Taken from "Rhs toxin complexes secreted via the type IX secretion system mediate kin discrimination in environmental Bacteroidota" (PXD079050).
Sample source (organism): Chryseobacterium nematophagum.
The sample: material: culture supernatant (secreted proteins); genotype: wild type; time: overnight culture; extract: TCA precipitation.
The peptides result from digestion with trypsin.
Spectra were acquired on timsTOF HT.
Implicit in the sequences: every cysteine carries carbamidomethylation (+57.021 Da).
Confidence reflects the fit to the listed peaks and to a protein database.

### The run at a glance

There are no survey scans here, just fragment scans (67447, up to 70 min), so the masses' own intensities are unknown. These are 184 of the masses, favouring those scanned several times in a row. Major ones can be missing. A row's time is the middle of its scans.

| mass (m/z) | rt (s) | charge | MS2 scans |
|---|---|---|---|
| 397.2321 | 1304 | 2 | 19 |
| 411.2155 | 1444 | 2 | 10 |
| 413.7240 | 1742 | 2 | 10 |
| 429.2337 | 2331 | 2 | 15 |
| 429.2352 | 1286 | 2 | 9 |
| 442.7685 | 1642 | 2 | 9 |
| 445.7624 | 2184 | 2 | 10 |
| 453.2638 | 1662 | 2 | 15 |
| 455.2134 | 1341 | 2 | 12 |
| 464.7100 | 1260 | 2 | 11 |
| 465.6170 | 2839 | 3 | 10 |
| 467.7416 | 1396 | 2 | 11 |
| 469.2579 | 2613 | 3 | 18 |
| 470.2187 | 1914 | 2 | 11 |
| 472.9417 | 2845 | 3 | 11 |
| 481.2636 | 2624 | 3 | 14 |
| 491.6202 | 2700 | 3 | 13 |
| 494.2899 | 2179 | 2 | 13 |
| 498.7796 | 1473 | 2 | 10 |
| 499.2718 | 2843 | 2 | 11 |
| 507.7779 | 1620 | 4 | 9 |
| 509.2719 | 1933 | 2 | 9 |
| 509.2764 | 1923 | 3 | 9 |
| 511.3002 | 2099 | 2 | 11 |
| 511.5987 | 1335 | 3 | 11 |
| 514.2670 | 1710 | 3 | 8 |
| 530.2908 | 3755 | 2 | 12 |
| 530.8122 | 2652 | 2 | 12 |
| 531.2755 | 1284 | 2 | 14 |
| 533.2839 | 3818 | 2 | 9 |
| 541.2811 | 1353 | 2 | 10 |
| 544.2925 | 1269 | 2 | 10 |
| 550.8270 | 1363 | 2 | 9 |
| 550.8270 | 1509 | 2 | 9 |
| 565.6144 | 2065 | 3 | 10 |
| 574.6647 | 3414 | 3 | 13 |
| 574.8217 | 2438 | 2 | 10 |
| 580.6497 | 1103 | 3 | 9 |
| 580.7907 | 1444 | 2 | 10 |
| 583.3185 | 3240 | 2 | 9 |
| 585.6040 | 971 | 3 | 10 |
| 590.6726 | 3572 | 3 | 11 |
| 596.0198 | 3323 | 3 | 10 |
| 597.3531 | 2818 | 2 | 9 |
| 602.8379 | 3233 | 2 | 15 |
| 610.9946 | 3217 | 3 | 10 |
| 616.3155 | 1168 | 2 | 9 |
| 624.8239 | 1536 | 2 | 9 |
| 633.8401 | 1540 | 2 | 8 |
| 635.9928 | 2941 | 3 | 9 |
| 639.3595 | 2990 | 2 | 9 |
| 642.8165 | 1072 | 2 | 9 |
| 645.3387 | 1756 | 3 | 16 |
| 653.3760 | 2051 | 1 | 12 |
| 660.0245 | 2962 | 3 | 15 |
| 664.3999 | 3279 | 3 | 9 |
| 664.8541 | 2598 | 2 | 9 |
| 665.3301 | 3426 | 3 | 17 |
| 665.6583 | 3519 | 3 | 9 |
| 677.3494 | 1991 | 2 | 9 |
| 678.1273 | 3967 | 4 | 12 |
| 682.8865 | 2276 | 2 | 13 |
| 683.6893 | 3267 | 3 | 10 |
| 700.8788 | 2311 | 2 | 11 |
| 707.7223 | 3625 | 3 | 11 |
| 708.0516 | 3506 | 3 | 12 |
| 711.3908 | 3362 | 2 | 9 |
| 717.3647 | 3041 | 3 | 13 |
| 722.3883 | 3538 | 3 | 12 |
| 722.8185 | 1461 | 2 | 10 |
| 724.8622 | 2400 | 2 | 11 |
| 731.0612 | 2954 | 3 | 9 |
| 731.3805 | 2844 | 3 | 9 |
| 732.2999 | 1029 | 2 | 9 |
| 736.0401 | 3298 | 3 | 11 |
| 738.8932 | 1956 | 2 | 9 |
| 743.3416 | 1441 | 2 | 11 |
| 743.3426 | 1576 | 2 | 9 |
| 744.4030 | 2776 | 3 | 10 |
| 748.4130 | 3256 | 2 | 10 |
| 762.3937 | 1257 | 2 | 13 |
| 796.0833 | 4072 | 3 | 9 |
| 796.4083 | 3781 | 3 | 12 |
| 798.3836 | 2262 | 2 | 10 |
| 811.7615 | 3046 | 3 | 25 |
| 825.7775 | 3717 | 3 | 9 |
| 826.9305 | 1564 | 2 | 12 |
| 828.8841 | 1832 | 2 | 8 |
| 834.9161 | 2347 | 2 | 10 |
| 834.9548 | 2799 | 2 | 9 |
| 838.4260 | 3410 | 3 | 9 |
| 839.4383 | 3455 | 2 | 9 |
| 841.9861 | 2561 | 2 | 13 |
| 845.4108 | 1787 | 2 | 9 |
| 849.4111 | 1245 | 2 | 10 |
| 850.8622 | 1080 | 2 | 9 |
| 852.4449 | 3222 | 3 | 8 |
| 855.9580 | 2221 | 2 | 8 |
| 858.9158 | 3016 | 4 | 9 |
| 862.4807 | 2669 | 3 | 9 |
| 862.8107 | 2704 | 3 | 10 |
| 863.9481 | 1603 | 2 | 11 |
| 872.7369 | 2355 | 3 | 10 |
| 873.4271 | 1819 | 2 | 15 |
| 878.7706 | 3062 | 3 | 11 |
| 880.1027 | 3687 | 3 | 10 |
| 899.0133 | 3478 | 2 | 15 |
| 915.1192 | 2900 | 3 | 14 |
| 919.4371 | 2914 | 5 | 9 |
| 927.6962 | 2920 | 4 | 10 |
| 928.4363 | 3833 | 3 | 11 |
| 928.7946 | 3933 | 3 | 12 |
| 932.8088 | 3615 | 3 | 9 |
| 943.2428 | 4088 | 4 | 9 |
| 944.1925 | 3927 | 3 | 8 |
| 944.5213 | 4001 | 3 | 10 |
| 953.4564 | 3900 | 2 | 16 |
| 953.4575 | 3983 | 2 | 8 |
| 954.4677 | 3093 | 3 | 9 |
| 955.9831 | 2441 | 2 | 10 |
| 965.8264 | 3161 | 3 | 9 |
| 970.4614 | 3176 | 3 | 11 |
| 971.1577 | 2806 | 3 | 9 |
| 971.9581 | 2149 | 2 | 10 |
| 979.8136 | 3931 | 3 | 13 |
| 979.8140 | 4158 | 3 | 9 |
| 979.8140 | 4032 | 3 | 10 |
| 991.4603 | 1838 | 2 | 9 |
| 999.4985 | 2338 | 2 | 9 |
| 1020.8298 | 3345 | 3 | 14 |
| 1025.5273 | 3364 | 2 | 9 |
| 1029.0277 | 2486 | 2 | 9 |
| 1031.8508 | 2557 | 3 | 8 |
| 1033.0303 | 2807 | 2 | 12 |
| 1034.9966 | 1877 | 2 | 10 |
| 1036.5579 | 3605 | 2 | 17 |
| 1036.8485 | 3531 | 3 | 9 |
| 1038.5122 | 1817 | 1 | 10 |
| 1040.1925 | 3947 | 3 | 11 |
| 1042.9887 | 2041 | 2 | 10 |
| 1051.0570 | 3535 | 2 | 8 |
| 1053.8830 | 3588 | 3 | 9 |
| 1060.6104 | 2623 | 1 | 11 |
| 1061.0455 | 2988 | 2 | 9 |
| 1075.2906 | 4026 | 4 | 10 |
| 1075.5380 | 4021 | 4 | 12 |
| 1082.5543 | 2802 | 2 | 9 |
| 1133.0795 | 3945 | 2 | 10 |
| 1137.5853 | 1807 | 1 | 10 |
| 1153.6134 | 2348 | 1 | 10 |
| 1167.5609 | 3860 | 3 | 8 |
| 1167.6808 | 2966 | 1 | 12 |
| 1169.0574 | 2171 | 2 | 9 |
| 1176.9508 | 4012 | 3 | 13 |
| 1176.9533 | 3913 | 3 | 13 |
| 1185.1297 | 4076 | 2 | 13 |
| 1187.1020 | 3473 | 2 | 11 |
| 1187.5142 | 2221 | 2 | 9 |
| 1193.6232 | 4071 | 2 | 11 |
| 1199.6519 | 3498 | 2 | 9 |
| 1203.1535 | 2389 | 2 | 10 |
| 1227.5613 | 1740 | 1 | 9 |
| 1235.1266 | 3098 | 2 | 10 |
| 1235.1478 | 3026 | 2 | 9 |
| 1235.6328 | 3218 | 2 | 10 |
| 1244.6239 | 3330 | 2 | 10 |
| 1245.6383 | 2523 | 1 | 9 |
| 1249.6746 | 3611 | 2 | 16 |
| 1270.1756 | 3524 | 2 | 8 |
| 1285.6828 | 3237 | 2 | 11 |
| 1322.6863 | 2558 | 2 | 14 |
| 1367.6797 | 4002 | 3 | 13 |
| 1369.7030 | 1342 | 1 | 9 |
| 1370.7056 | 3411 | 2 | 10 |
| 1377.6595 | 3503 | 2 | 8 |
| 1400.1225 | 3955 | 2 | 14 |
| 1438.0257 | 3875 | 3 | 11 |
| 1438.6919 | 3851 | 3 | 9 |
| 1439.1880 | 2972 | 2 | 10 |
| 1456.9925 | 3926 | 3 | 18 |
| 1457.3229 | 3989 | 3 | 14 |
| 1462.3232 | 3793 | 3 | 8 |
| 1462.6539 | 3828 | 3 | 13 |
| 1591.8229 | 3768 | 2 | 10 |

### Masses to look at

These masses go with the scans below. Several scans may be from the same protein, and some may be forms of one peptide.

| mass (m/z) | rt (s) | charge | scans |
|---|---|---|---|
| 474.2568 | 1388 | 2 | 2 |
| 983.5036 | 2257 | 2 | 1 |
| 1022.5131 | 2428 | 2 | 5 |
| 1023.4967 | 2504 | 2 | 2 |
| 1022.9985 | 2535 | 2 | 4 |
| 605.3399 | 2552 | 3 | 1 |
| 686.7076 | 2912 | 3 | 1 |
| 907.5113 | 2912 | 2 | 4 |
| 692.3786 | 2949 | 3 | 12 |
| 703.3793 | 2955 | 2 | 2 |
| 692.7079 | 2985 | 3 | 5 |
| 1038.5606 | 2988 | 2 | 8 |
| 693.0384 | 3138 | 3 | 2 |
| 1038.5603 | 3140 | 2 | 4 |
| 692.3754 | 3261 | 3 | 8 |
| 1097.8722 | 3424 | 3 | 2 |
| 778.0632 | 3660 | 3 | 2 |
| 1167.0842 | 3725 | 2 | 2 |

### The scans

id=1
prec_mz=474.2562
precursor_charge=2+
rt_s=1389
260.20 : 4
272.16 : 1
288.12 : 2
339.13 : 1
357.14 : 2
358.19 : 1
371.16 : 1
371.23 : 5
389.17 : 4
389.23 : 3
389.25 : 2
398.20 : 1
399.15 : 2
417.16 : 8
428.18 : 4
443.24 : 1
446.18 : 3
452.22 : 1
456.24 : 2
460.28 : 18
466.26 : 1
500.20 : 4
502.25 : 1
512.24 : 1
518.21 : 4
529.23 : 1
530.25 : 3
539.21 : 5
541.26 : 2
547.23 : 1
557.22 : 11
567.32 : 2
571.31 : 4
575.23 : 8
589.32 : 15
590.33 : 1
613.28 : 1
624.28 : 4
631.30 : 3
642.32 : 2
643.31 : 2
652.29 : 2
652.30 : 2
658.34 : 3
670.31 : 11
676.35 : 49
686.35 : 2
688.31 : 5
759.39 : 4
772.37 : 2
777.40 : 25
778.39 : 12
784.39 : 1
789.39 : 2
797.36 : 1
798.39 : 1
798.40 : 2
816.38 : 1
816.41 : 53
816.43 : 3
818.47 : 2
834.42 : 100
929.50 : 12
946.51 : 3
Rank 1: LGTSEAEIK
Conf.: 0.99
Protein: T9SS C-terminal target domain-containing protein (D1632_16740, A0A3M7L8S5)
Peaks accounted for: 260.20 [y2], 389.23 [y3], 460.28 [y4], 589.32 [y5], 676.35 [y6], 777.40 [y7], 834.42 [y8], 272.16 [b3], 688.31 [b7], 371.23 [y3-H2O], 571.31 [y5-H2O], 658.34 [y6-H2O], 759.39 [y7-H2O], 816.41 [y8-H2O], 541.26 [b6-H2O], 670.31 [b7-H2O], 288.12 [int(SEA)], 389.17 [int(TSEA)], 417.16 [int(SEAE)]

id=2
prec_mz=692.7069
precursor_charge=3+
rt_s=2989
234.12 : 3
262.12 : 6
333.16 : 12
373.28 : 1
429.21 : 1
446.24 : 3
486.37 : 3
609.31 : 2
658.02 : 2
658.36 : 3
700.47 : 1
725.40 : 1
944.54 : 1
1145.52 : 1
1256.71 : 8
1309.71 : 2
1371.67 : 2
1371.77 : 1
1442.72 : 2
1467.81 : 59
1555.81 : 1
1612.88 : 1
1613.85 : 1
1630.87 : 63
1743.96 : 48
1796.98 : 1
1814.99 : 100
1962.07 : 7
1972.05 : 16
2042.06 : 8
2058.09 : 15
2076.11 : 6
Rank 1: NFAIYPNPSKDEVN[Deamidated]ILLK
Conf.: 0.98
Protein: T9SS C-terminal target domain-containing protein (D1632_16740, A0A3M7L8S5)
Peaks accounted for: 373.28 [y3], 486.37 [y4], 700.47 [y6], 944.54 [y8], 1256.71 [y11], 1467.81 [y13], 1630.87 [y14], 1743.96 [y15], 1814.99 [y16], 1962.07 [y17], 262.12 [b2], 333.16 [b3], 446.24 [b4], 609.31 [b5], 725.40 [y13-H2O^2], 1612.88 [y14-H2O], 1613.85 [y14-NH3], 1796.98 [y16-H2O], 429.21 [b4-NH3], 234.12 [a2], 2076.11 [parent]

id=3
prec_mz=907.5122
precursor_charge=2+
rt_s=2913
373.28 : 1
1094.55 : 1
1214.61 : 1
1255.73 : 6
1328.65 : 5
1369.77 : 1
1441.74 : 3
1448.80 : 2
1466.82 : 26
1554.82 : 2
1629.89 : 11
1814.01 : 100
Rank 1: AIYPNPSKDEVNILLK
Conf.: 0.99
Protein: T9SS C-terminal target domain-containing protein (D1632_16740, A0A3M7L8S5)
Peaks accounted for: 373.28 [y3], 1255.73 [y11], 1369.77 [y12], 1466.82 [y13], 1629.89 [y14], 1214.61 [b11], 1328.65 [b12], 1441.74 [b13], 1554.82 [b14], 1814.01 [parent]

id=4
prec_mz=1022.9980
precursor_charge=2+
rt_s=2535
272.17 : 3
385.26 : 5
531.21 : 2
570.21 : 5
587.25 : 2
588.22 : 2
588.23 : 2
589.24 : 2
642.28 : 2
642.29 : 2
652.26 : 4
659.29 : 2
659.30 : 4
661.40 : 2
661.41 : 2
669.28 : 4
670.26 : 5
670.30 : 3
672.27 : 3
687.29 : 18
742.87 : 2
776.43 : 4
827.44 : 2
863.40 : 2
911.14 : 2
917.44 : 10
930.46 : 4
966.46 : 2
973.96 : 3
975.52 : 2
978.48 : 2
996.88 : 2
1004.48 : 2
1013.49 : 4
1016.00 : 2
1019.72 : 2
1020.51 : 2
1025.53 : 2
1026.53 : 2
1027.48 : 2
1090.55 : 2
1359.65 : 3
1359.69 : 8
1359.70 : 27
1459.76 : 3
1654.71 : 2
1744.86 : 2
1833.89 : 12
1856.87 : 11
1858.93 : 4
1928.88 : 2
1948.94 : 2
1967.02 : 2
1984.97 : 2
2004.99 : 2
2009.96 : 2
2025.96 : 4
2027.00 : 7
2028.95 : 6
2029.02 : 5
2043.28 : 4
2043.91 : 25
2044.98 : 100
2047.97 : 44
Rank 1: VSNNN[Deamidated]GVPTADAGADYIIPR
Conf.: 0.50
Other possibilities: VSNN[Deamidated]NGVPTADAGADYIIPR (prob. 0.35)
Protein: T9SS C-terminal target domain-containing protein (D1632_16740, A0A3M7L8S5)
Fragments explained for the leading candidate: 272.17 [y2], 385.26 [y3], 661.40 [y5], 776.43 [y6], 975.52 [y9], 1090.55 [y10], 1359.69 [y13], 1744.86 [y17], 587.25 [b6], 1928.88 [y19-NH3], 570.21 [b6-NH3], 669.28 [b7-NH3], 2044.98 [parent]

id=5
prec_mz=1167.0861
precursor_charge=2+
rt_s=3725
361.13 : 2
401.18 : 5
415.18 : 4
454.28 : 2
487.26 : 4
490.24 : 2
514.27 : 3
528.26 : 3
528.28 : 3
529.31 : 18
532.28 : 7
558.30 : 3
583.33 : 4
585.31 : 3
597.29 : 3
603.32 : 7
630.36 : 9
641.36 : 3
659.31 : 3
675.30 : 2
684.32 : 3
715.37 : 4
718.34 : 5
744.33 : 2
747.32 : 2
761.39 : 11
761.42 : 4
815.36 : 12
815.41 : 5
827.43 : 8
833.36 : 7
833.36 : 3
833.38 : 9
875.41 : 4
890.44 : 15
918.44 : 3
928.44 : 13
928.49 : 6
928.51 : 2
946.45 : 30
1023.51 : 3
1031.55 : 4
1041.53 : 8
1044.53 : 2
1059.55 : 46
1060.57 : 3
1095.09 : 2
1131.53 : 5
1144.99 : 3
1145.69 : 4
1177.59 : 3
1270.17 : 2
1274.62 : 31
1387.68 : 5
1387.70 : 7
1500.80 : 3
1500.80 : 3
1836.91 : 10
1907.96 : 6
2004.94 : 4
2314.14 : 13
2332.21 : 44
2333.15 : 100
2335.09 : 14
Rank 1: MSSILAN[Deamidated]DLIPTWEMTPSVAR
Conf.: 0.99
Protein: T9SS C-terminal target domain-containing protein (D1632_16740, A0A3M7L8S5)
Peaks accounted for: 529.31 [y5], 630.36 [y6], 761.39 [y7], 890.44 [y8], 1177.59 [y10], 1274.62 [y11], 1387.70 [y12], 1500.80 [y13], 532.28 [b5], 603.32 [b6], 718.34 [b7], 833.38 [b8], 946.45 [b9], 1059.55 [b10], 401.18 [b4-H2O], 514.27 [b5-H2O], 585.31 [b6-H2O], 815.36 [b8-H2O], 928.44 [b9-H2O], 1041.53 [b10-H2O], 1031.55 [a10], 2333.15 [parent], 415.18 [int(LAN[Deamidated]D)]

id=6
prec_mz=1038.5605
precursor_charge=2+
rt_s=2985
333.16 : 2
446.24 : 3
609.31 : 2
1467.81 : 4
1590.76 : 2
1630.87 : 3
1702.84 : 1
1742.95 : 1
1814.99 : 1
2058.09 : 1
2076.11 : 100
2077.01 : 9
The same neutral mass as scan 2, in a different charge state and at about the same time. The peaks in common include scan 2's b3, b4, b5, y13, y14 and y16.
Rank 1: NFAIYPNPSKDEVN[Deamidated]ILLK
Conf.: 0.70
Other possibilities: NFAIYPN[Deamidated]PSKDEVNILLK (prob. 0.15)
Protein: T9SS C-terminal target domain-containing protein (D1632_16740, A0A3M7L8S5), if the peptide is right
Fragments explained for the leading candidate: 1467.81 [y13], 1630.87 [y14], 1814.99 [y16], 333.16 [b3], 446.24 [b4], 609.31 [b5], 1590.76 [b14], 2076.11 [parent]

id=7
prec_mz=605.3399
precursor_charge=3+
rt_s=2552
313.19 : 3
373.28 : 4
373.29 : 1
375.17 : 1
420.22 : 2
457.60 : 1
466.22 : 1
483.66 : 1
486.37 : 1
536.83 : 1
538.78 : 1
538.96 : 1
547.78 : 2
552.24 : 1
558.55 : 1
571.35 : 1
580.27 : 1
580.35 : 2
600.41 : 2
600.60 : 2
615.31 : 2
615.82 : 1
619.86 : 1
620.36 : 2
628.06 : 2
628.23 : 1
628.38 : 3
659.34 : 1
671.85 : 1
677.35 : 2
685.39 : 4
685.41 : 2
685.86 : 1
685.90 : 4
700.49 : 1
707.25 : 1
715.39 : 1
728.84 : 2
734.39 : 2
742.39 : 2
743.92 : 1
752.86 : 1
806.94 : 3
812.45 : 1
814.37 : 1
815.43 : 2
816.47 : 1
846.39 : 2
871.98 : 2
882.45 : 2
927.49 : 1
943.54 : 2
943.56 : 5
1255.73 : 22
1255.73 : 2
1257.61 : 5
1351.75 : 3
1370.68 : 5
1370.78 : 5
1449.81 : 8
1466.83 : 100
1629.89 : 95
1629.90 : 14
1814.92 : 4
Same neutral mass as scan 3, at another charge, but 6 min earlier. Shared peaks include that scan's y3, y11, y13 and y14.
Rank 1: AIYPNPSKDEVNILLK
Conf.: 0.99
Protein: T9SS C-terminal target domain-containing protein (D1632_16740, A0A3M7L8S5)
Peaks accounted for: 373.28 [y3], 486.37 [y4], 600.41 [y5], 943.54 [y8], 1255.73 [y11], 685.39 [y12^2], 1466.83 [y13], 1629.89 [y14], 871.98 [y15^2], 619.86 [y11-NH3^2], 1351.75 [y12-H2O], 1449.81 [y13-NH3], 806.94 [y14-NH3^2], 313.19 [int(PSK)], 620.36 [y11-NH3^2 M+1], 685.90 [y12^2 M+1]

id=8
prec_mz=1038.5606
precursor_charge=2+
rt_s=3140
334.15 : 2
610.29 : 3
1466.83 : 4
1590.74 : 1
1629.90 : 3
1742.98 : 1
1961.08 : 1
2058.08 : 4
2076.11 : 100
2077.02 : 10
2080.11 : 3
Relative to scan 3, the neutral mass is about 262.10 Da heavier. Shared peaks include scan 3's y13 and y14. Shifted by that mass: that scan's b12 to 1590.74 (b14 here).
Rank 1: N[Deamidated]FAIYPNPSKDEVNILLK
Conf.: 0.90
Protein: T9SS C-terminal target domain-containing protein (D1632_16740, A0A3M7L8S5)
Peaks accounted for: 1466.83 [y13], 1629.90 [y14], 1742.98 [y15], 1961.08 [y17], 334.15 [b3], 610.29 [b5], 1590.74 [b14], 2076.11 [parent]

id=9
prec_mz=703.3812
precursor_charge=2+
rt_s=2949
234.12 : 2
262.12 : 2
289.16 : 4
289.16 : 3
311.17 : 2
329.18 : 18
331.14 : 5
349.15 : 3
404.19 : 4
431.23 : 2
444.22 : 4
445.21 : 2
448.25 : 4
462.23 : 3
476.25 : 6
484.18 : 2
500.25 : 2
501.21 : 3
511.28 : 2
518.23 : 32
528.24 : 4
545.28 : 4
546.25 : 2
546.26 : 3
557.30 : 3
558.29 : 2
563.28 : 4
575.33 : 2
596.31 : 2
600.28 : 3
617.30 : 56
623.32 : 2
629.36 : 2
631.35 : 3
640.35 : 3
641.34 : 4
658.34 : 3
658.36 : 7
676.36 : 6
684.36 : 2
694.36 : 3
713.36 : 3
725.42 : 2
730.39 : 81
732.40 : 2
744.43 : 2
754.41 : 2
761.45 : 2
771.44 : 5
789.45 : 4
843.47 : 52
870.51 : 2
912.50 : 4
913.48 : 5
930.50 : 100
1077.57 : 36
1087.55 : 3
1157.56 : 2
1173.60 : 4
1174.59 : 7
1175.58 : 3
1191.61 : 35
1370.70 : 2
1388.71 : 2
Rank 1: TLNFSLLVNDNR
Conf.: 0.99
Protein: T9SS C-terminal target domain-containing protein (D1632_16740, A0A3M7L8S5)
Peaks accounted for: 289.16 [y2], 404.19 [y3], 518.23 [y4], 617.30 [y5], 730.39 [y6], 843.47 [y7], 930.50 [y8], 1077.57 [y9], 1191.61 [y10], 596.31 [y10^2], 329.18 [b3], 476.25 [b4], 563.28 [b5], 676.36 [b6], 789.45 [b7], 501.21 [y4-NH3], 600.28 [y5-NH3], 713.36 [y6-NH3], 912.50 [y8-H2O], 913.48 [y8-NH3], 1173.60 [y10-H2O], 1174.59 [y10-NH3], 311.17 [b3-H2O], 545.28 [b5-H2O], 546.25 [b5-NH3], 658.36 [b6-H2O], 771.44 [b7-H2O], 870.51 [b8-H2O], 448.25 [a4], 761.45 [a7], 694.36 [parent-H2O^2], 262.12 [int(NF)], 331.14 [int(NFS-H2O)], 349.15 [int(NFS)], 462.23 [int(LNFS)]

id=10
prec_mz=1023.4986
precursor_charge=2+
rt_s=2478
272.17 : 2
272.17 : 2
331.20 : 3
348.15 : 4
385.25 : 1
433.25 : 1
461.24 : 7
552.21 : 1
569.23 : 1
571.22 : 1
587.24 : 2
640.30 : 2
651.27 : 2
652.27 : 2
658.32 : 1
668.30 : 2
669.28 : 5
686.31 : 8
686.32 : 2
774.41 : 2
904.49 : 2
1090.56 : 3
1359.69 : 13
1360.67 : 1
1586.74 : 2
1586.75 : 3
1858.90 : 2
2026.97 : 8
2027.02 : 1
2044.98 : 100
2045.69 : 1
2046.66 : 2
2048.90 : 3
Rank 1: VSNN[Deamidated]NGVPTADAGADYIIPR isolated at M+1
Conf.: 0.40
Other possibilities: VSN[Deamidated]NNGVPTADAGADYIIPR isolated at M+1 (prob. 0.35)
Protein: T9SS C-terminal target domain-containing protein (D1632_16740, A0A3M7L8S5), if the peptide is right
Fragments explained for the leading candidate: 272.17 [y2], 904.49 [y8], 1090.56 [y10], 1359.69 [y13], 1858.90 [y18], 587.24 [b6], 686.31 [b7], 569.23 [b6-H2O], 668.30 [b7-H2O], 669.28 [b7-NH3], 658.32 [a7]

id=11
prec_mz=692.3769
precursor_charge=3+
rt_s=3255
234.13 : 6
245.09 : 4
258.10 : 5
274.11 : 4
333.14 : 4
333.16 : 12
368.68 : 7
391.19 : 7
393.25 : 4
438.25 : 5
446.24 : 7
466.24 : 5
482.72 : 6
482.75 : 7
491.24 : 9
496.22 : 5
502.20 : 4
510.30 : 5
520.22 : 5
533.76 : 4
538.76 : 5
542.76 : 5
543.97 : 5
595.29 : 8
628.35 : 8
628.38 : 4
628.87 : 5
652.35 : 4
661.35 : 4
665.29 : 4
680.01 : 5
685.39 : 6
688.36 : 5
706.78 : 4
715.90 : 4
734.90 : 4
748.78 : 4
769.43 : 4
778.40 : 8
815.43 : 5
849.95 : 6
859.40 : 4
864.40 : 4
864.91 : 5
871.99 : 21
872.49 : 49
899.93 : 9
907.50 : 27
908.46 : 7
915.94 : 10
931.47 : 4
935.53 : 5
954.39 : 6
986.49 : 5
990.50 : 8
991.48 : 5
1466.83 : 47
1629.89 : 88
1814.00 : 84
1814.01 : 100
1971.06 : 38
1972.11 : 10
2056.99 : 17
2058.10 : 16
Compared with scan 2, this peptide measures about 0.99 Da lighter. Recurring here: scan 2's b3 and b4. Moved by the same mass: that scan's y13 to 1466.83, y14 to 1629.89, y16 to 1814.01.
Rank 1: NFAIYPNPSKDEVNILLK
Conf.: 0.90
Protein: T9SS C-terminal target domain-containing protein (D1632_16740, A0A3M7L8S5)
Peaks accounted for: 628.38 [y11^2], 685.39 [y12^2], 1466.83 [y13], 1629.89 [y14], 815.43 [y14^2], 871.99 [y15^2], 1814.01 [y16], 907.50 [y16^2], 333.16 [b3], 446.24 [b4], 908.46 [b16^2], 245.09 [b2-NH3], 986.49 [b9-H2O], 234.13 [a2], 628.87 [y11^2 M+1]

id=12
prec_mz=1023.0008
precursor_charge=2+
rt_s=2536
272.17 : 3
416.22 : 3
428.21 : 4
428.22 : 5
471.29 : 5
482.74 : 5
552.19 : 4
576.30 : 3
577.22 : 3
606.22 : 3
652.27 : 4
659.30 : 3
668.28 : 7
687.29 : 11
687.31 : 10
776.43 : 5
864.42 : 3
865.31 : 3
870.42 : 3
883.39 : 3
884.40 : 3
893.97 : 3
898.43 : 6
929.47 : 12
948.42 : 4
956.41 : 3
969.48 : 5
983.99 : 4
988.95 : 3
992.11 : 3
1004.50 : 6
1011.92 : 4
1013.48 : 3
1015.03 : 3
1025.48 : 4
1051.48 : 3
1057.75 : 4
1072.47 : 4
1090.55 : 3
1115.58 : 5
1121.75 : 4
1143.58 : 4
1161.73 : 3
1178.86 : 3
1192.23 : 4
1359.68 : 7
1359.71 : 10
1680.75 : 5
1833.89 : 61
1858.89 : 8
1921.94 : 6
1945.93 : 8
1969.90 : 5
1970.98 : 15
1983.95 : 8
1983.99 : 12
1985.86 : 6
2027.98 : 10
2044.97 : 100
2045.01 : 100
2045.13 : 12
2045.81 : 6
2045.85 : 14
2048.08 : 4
Rank 1: VSNNN[Deamidated]GVPTADAGADYIIPR
Conf.: 0.35
Other possibilities: VSNN[Deamidated]NGVPTADAGADYIIPR (prob. 0.05)
Protein: T9SS C-terminal target domain-containing protein (D1632_16740, A0A3M7L8S5), if the peptide is right
Fragments explained for the leading candidate: 272.17 [y2], 776.43 [y6], 1090.55 [y10], 1359.68 [y13], 1858.89 [y18], 1945.93 [y19], 884.40 [b9], 1143.58 [y11-H2O], 864.42 [y17-NH3^2]

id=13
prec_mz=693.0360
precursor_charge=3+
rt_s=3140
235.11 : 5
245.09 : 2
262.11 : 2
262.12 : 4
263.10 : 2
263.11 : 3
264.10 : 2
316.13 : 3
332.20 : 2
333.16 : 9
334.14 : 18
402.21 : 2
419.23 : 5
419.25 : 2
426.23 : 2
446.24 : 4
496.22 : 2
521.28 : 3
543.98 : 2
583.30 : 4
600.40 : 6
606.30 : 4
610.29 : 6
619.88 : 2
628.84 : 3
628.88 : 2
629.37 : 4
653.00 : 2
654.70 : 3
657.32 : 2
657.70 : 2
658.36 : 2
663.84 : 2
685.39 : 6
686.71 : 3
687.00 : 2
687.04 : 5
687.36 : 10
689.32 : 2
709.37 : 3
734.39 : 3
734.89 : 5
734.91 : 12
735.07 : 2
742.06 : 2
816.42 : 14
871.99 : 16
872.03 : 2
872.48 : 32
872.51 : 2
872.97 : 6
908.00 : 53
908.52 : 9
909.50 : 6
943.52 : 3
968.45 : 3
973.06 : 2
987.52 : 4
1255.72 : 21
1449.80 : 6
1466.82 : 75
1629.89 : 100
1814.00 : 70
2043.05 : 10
Rank 1: N[Deamidated]FAIYPNPSKDEVNILLK isolated at M+1
Conf.: 0.75
Protein: T9SS C-terminal target domain-containing protein (D1632_16740, A0A3M7L8S5), if the peptide is right
Peaks accounted for: 600.40 [y5], 1255.72 [y11], 685.39 [y12^2], 1466.82 [y13], 1629.89 [y14], 871.99 [y15^2], 1814.00 [y16], 263.10 [b2], 334.14 [b3], 610.29 [b5], 689.32 [b12^2], 1449.80 [y13-NH3], 245.09 [b2-H2O], 316.13 [b3-H2O], 235.11 [a2], 686.71 [parent-H2O^3], 687.04 [parent-NH3^3], 332.20 [int(FAI)]

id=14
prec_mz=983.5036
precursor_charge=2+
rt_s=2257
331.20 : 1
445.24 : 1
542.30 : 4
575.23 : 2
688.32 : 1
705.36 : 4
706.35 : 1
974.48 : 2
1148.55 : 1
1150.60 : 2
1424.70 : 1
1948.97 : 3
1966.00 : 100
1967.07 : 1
Rank 1: GTSEAEIKNFAIYPNPSK
Conf.: 0.90
Protein: T9SS C-terminal target domain-containing protein (D1632_16740, A0A3M7L8S5)
Peaks accounted for: 331.20 [y3], 445.24 [y4], 542.30 [y5], 705.36 [y6], 1150.60 [y10], 575.23 [b6], 688.32 [b7], 1148.55 [b11], 1424.70 [b13], 974.48 [parent-H2O^2], 1966.00 [parent]

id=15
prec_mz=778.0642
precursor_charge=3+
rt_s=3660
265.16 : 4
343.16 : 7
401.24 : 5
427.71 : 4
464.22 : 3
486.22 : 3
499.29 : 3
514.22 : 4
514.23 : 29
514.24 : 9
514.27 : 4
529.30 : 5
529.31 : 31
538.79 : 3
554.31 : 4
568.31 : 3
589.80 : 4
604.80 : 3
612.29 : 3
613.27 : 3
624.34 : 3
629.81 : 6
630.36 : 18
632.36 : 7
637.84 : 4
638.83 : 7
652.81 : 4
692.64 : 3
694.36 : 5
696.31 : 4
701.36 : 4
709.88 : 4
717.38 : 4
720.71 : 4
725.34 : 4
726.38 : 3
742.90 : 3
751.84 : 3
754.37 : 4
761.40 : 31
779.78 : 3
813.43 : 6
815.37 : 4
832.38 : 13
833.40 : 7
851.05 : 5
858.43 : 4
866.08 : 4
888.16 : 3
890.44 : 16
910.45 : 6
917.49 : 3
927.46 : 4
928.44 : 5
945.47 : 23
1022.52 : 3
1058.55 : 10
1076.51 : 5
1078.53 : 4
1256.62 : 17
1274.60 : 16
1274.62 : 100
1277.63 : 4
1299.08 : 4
Against scan 5, the neutral mass is about 0.99 Da lighter. Shared peaks include that scan's y5, y6, y7, y8 and y11. Moved by the same mass: that scan's b8 to 832.38, b9 to 945.47, b10 to 1058.55.
Rank 1: MSSILANDLIPTWEMTPSVAR
Conf.: 0.90
Protein: T9SS C-terminal target domain-containing protein (D1632_16740, A0A3M7L8S5)
Peaks accounted for: 529.31 [y5], 265.16 [y5^2], 630.36 [y6], 761.40 [y7], 890.44 [y8], 1076.51 [y9], 1274.62 [y11], 694.36 [y12^2], 832.38 [b8], 945.47 [b9], 1058.55 [b10], 1256.62 [y11-H2O], 514.27 [b5-H2O], 815.37 [b8-NH3], 927.46 [b9-H2O], 928.44 [b9-NH3], 514.23 [int(PTWE)]

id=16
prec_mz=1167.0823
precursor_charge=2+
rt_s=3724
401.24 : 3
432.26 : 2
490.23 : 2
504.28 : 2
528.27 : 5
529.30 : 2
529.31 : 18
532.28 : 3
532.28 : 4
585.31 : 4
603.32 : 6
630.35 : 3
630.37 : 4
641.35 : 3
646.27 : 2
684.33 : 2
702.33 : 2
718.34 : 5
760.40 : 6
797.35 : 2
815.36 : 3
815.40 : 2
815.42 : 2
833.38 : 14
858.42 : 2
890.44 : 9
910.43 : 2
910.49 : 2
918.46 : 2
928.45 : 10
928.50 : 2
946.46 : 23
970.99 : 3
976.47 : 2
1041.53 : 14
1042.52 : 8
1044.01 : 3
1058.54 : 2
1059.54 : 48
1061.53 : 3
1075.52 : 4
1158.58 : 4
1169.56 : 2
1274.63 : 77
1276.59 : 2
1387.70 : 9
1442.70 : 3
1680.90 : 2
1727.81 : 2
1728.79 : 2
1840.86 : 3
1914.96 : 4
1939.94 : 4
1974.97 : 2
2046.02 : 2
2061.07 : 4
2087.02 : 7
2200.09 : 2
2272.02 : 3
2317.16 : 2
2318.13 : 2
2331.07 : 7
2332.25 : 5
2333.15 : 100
Same precursor as scan 5 and at about the same time. Shared peaks include scan 5's b8, b9, b10, y5, y6, y8, y11 and y12.
Rank 1: MSSILAN[Deamidated]DLIPTWEMTPSVAR
Conf.: 0.99
Protein: T9SS C-terminal target domain-containing protein (D1632_16740, A0A3M7L8S5)
Peaks accounted for: 432.26 [y4], 529.31 [y5], 630.35 [y6], 890.44 [y8], 1274.63 [y11], 1387.70 [y12], 1914.96 [y17], 532.28 [b5], 603.32 [b6], 718.34 [b7], 833.38 [b8], 946.46 [b9], 1059.54 [b10], 585.31 [b6-H2O], 815.36 [b8-H2O], 928.45 [b9-H2O], 1041.53 [b10-H2O], 1042.52 [b10-NH3], 504.28 [a5], 918.46 [a9], 1158.58 [parent-NH3^2], 2333.15 [parent], 401.24 [int(SSIL)]

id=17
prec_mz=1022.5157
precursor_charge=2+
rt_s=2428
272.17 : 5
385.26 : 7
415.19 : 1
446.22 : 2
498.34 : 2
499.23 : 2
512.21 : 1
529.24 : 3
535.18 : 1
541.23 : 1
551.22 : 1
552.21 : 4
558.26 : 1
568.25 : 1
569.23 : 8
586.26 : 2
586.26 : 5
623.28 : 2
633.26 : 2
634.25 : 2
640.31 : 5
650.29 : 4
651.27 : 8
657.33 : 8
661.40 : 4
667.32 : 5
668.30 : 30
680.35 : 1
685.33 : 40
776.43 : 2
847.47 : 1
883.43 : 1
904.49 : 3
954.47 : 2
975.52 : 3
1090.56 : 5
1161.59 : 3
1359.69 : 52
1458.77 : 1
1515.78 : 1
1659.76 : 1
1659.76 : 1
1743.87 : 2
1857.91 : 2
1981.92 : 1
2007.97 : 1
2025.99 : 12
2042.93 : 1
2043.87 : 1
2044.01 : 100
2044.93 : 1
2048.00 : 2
Rank 1: VSNNNGVPTADAGADYIIPR
Conf.: 0.99
Protein: T9SS C-terminal target domain-containing protein (D1632_16740, A0A3M7L8S5)
Peaks accounted for: 272.17 [y2], 385.26 [y3], 498.34 [y4], 661.40 [y5], 776.43 [y6], 847.47 [y7], 904.49 [y8], 975.52 [y9], 1090.56 [y10], 1161.59 [y11], 1359.69 [y13], 680.35 [y13^2], 1458.77 [y14], 1515.78 [y15], 1743.87 [y17], 1857.91 [y18], 415.19 [b4], 529.24 [b5], 586.26 [b6], 685.33 [b7], 883.43 [b9], 954.47 [b10], 1659.76 [b17], 512.21 [b5-NH3], 568.25 [b6-H2O], 569.23 [b6-NH3], 667.32 [b7-H2O], 668.30 [b7-NH3], 558.26 [a6], 657.33 [a7], 2044.01 [parent]

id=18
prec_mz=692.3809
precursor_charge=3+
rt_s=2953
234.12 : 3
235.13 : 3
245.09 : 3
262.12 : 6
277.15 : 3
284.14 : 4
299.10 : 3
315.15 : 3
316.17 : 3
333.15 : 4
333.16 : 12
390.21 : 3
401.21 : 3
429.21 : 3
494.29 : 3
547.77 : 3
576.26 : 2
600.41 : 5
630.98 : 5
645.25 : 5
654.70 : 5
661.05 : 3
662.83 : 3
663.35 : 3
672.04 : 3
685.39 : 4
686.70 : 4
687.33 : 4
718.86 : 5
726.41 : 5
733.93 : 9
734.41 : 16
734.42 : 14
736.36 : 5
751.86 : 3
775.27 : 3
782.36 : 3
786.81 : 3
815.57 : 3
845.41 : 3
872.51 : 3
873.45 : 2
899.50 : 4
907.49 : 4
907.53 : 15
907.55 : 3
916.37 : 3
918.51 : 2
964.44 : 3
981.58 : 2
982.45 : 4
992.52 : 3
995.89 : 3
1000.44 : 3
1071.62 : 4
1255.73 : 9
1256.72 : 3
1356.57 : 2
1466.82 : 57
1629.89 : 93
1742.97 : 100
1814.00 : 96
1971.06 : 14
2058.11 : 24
Same precursor as scan 11, but 5 min earlier. Shared peaks include that scan's b3, y12^2, y13, y14 and y16.
Rank 1: NFAIYPNPSKDEVNILLK
Conf.: 0.90
Protein: T9SS C-terminal target domain-containing protein (D1632_16740, A0A3M7L8S5)
Peaks accounted for: 600.41 [y5], 1255.73 [y11], 685.39 [y12^2], 1466.82 [y13], 1629.89 [y14], 1742.97 [y15], 1814.00 [y16], 262.12 [b2], 333.16 [b3], 429.21 [b4-NH3], 686.70 [parent-NH3^3]

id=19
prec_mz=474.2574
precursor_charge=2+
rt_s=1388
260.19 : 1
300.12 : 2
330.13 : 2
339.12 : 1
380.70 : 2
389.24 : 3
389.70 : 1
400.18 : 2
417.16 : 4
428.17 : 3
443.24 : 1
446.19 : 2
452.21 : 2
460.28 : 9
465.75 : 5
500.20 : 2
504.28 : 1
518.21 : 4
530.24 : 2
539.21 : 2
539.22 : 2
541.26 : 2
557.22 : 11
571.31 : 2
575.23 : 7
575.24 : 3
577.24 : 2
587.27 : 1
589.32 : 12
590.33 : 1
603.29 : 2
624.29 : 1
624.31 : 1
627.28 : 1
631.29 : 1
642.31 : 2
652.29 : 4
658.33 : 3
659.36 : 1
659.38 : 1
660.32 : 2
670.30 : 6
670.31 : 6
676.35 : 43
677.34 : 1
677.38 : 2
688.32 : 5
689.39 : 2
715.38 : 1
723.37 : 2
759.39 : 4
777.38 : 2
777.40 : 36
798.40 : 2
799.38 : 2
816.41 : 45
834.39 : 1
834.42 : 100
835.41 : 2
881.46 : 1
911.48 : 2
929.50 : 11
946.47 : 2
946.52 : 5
Same precursor as scan 1 and at about the same time. Recurring here: scan 1's b7, y2, y3, y4, y5, y6, y7 and y8.
Rank 1: LGTSEAEIK
Conf.: 0.99
Protein: T9SS C-terminal target domain-containing protein (D1632_16740, A0A3M7L8S5)
Peaks accounted for: 260.19 [y2], 389.24 [y3], 460.28 [y4], 589.32 [y5], 676.35 [y6], 777.40 [y7], 834.42 [y8], 688.32 [b7], 571.31 [y5-H2O], 759.39 [y7-H2O], 816.41 [y8-H2O], 541.26 [b6-H2O], 670.30 [b7-H2O], 660.32 [a7], 465.75 [parent-NH3^2], 330.13 [int(EAE)], 417.16 [int(SEAE)]

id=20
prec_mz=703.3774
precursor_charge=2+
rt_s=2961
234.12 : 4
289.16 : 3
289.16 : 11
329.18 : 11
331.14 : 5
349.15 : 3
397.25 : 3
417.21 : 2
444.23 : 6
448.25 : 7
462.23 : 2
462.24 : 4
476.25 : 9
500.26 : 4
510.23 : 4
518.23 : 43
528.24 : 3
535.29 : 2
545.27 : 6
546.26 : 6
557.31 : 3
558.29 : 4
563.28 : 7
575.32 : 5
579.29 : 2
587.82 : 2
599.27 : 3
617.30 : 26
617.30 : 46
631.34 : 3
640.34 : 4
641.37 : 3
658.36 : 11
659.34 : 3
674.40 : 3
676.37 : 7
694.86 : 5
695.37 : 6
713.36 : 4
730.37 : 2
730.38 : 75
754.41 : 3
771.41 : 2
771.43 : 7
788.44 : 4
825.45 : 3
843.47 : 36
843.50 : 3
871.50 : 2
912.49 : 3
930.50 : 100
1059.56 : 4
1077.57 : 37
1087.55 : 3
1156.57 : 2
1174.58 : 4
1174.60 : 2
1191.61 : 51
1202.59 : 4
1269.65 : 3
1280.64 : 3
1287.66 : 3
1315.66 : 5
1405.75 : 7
The same precursor as scan 9 and at about the same time. Shared peaks include scan 9's y2, y4, y5, y6, y7, y8, y9 and y10.
Rank 1: TLNFSLLVNDNR
Conf.: 0.99
Protein: T9SS C-terminal target domain-containing protein (D1632_16740, A0A3M7L8S5)
Peaks accounted for: 289.16 [y2], 518.23 [y4], 617.30 [y5], 730.38 [y6], 843.47 [y7], 930.50 [y8], 1077.57 [y9], 1191.61 [y10], 329.18 [b3], 476.25 [b4], 563.28 [b5], 676.37 [b6], 713.36 [y6-NH3], 912.49 [y8-H2O], 1059.56 [y9-H2O], 1174.58 [y10-NH3], 1287.66 [y11-NH3], 545.27 [b5-H2O], 546.26 [b5-NH3], 658.36 [b6-H2O], 659.34 [b6-NH3], 771.43 [b7-H2O], 448.25 [a4], 535.29 [a5], 694.86 [parent-NH3^2], 1405.75 [parent], 462.23 [int(LNFS)], 695.37 [parent-NH3^2 M+1]

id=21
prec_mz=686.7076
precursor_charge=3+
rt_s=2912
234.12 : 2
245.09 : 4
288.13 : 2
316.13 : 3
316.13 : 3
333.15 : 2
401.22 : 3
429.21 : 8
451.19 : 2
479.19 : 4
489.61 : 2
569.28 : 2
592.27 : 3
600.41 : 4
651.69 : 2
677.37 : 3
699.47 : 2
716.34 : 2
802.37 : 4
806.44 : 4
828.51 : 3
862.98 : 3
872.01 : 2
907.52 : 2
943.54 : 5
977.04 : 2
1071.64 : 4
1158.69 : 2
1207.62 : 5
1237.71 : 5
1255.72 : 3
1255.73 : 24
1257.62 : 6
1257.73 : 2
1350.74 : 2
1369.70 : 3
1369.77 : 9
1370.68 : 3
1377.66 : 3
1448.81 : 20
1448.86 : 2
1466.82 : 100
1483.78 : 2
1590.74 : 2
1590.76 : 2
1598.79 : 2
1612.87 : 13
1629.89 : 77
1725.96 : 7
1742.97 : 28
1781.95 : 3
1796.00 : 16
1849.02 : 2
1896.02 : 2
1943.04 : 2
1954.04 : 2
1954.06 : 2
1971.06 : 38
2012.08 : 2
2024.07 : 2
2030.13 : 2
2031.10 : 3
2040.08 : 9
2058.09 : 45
Relative to scan 11, the neutral mass is about 17.01 Da lighter. The peaks in common include that scan's y13, y14 and y16^2.
Rank 1: N[Ammonia-loss]FAIYPNPSKDEVNILLK
Conf.: 0.75
Protein: T9SS C-terminal target domain-containing protein (D1632_16740, A0A3M7L8S5), if the peptide is right
Peaks accounted for: 600.41 [y5], 699.47 [y6], 828.51 [y7], 943.54 [y8], 1071.64 [y9], 1158.69 [y10], 1255.73 [y11], 1369.77 [y12], 1466.82 [y13], 1629.89 [y14], 1742.97 [y15], 907.52 [y16^2], 245.09 [b2], 316.13 [b3], 429.21 [b4], 592.27 [b5], 1237.71 [y11-H2O], 1448.81 [y13-H2O], 1612.87 [y14-NH3], 806.44 [y14-H2O^2], 1725.96 [y15-NH3], 862.98 [y15-H2O^2], 1796.00 [y16-H2O], 1943.04 [y17-H2O], 288.13 [a3], 401.22 [a4], 2058.09 [parent]

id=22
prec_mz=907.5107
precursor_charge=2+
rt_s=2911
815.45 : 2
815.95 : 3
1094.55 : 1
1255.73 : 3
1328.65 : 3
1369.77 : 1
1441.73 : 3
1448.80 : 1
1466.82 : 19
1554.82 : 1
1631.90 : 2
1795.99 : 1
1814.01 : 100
Same precursor as scan 3 and at about the same time. Shared peaks include scan 3's b12, b13, b14, y11, y12 and y13.
Rank 1: AIYPNPSKDEVNILLK
Conf.: 0.90
Protein: T9SS C-terminal target domain-containing protein (D1632_16740, A0A3M7L8S5)
Peaks accounted for: 1255.73 [y11], 1369.77 [y12], 1466.82 [y13], 815.45 [y14^2], 1328.65 [b12], 1441.73 [b13], 1554.82 [b14], 1814.01 [parent], 815.95 [y14^2 M+1]

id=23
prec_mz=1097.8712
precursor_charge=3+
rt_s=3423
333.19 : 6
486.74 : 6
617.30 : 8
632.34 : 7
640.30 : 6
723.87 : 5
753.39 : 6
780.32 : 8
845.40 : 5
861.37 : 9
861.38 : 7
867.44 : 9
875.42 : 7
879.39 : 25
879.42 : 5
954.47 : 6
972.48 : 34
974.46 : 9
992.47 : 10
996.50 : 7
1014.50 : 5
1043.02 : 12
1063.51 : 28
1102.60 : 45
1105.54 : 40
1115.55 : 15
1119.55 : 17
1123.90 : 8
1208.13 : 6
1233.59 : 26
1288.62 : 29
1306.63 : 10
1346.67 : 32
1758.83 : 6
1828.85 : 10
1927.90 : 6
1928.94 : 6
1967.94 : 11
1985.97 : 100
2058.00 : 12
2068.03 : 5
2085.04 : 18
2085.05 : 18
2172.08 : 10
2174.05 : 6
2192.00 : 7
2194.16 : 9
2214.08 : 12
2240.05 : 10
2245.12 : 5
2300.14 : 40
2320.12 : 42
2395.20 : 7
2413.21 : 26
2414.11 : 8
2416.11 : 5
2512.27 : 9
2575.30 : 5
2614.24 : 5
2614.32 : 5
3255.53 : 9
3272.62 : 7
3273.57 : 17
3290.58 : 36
Rank 1: DGGNSFTTVLAGSVPNNGSAVINFPNEDIASAR
Conf.: 0.90
Protein: T9SS C-terminal target domain-containing protein (D1632_16740, A0A3M7L8S5)
Peaks accounted for: 333.19 [y3], 632.34 [y6], 875.42 [y8], 972.48 [y9], 486.74 [y9^2], 1119.55 [y10], 1233.59 [y11], 617.30 [y11^2], 1346.67 [y12], 1985.97 [y19], 2085.04 [y20], 1043.02 [y20^2], 2172.08 [y21], 2300.14 [y23], 2413.21 [y24], 2512.27 [y25], 780.32 [b8], 879.39 [b9], 992.47 [b10], 1063.51 [b11], 1306.63 [b14], 2320.12 [b24], 954.47 [y9-H2O], 879.42 [y17-NH3^2], 1967.94 [y19-H2O], 2068.03 [y20-NH3], 2395.20 [y24-H2O], 861.37 [b9-H2O], 974.46 [b10-H2O], 1288.62 [b14-H2O], 1828.85 [b20-H2O], 1927.90 [b21-H2O]

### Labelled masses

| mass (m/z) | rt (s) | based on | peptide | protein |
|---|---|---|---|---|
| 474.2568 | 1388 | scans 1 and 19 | LGTSEAEIK | T9SS C-terminal target domain-containing protein (A0A3M7L8S5) |
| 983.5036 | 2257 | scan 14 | GTSEAEIKNFAIYPNPSK | T9SS C-terminal target domain-containing protein (A0A3M7L8S5) |
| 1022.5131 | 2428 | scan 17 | VSNNNGVPTADAGADYIIPR | T9SS C-terminal target domain-containing protein (A0A3M7L8S5) |
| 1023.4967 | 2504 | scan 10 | VSNN[Deamidated]NGVPTADAGADYIIPR isolated at M+1 (only a guess) | T9SS C-terminal target domain-containing protein (A0A3M7L8S5), if the peptide is right |
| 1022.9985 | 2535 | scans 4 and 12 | VSNNN[Deamidated]GVPTADAGADYIIPR (site uncertain) | T9SS C-terminal target domain-containing protein (A0A3M7L8S5) |
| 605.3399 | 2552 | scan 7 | AIYPNPSKDEVNILLK | T9SS C-terminal target domain-containing protein (A0A3M7L8S5) |
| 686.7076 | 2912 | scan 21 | N[Ammonia-loss]FAIYPNPSKDEVNILLK (uncertain) | T9SS C-terminal target domain-containing protein (A0A3M7L8S5), if the peptide is right |
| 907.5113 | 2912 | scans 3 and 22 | AIYPNPSKDEVNILLK | T9SS C-terminal target domain-containing protein (A0A3M7L8S5) |
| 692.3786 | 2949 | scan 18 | NFAIYPNPSKDEVNILLK | T9SS C-terminal target domain-containing protein (A0A3M7L8S5) |
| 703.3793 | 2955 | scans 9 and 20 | TLNFSLLVNDNR | T9SS C-terminal target domain-containing protein (A0A3M7L8S5) |
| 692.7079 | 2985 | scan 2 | NFAIYPNPSKDEVN[Deamidated]ILLK | T9SS C-terminal target domain-containing protein (A0A3M7L8S5) |
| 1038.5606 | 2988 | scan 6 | NFAIYPNPSKDEVN[Deamidated]ILLK (uncertain) | T9SS C-terminal target domain-containing protein (A0A3M7L8S5), if the peptide is right |
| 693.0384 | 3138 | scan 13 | N[Deamidated]FAIYPNPSKDEVNILLK isolated at M+1 (uncertain) | T9SS C-terminal target domain-containing protein (A0A3M7L8S5), if the peptide is right |
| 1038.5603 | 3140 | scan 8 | N[Deamidated]FAIYPNPSKDEVNILLK | T9SS C-terminal target domain-containing protein (A0A3M7L8S5) |
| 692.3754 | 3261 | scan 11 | NFAIYPNPSKDEVNILLK | T9SS C-terminal target domain-containing protein (A0A3M7L8S5) |
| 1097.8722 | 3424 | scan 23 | DGGNSFTTVLAGSVPNNGSAVINFPNEDIASAR | T9SS C-terminal target domain-containing protein (A0A3M7L8S5) |
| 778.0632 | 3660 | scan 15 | MSSILANDLIPTWEMTPSVAR | T9SS C-terminal target domain-containing protein (A0A3M7L8S5) |
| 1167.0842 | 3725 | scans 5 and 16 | MSSILAN[Deamidated]DLIPTWEMTPSVAR | T9SS C-terminal target domain-containing protein (A0A3M7L8S5) |

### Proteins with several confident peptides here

- Scans 1, 2, 3, 4, 5, 7, 8, 9, 11, 14, 15, 16, 17, 18, 19, 20, 22 and 23: 8 peptides of T9SS C-terminal target domain-containing protein (D1632_16740, A0A3M7L8S5). These scans cover residues 416-435, 495-527, 591-623 and 647-673 of its 732 residues. Scans 6, 10, 12, 13 and 21 may belong here too.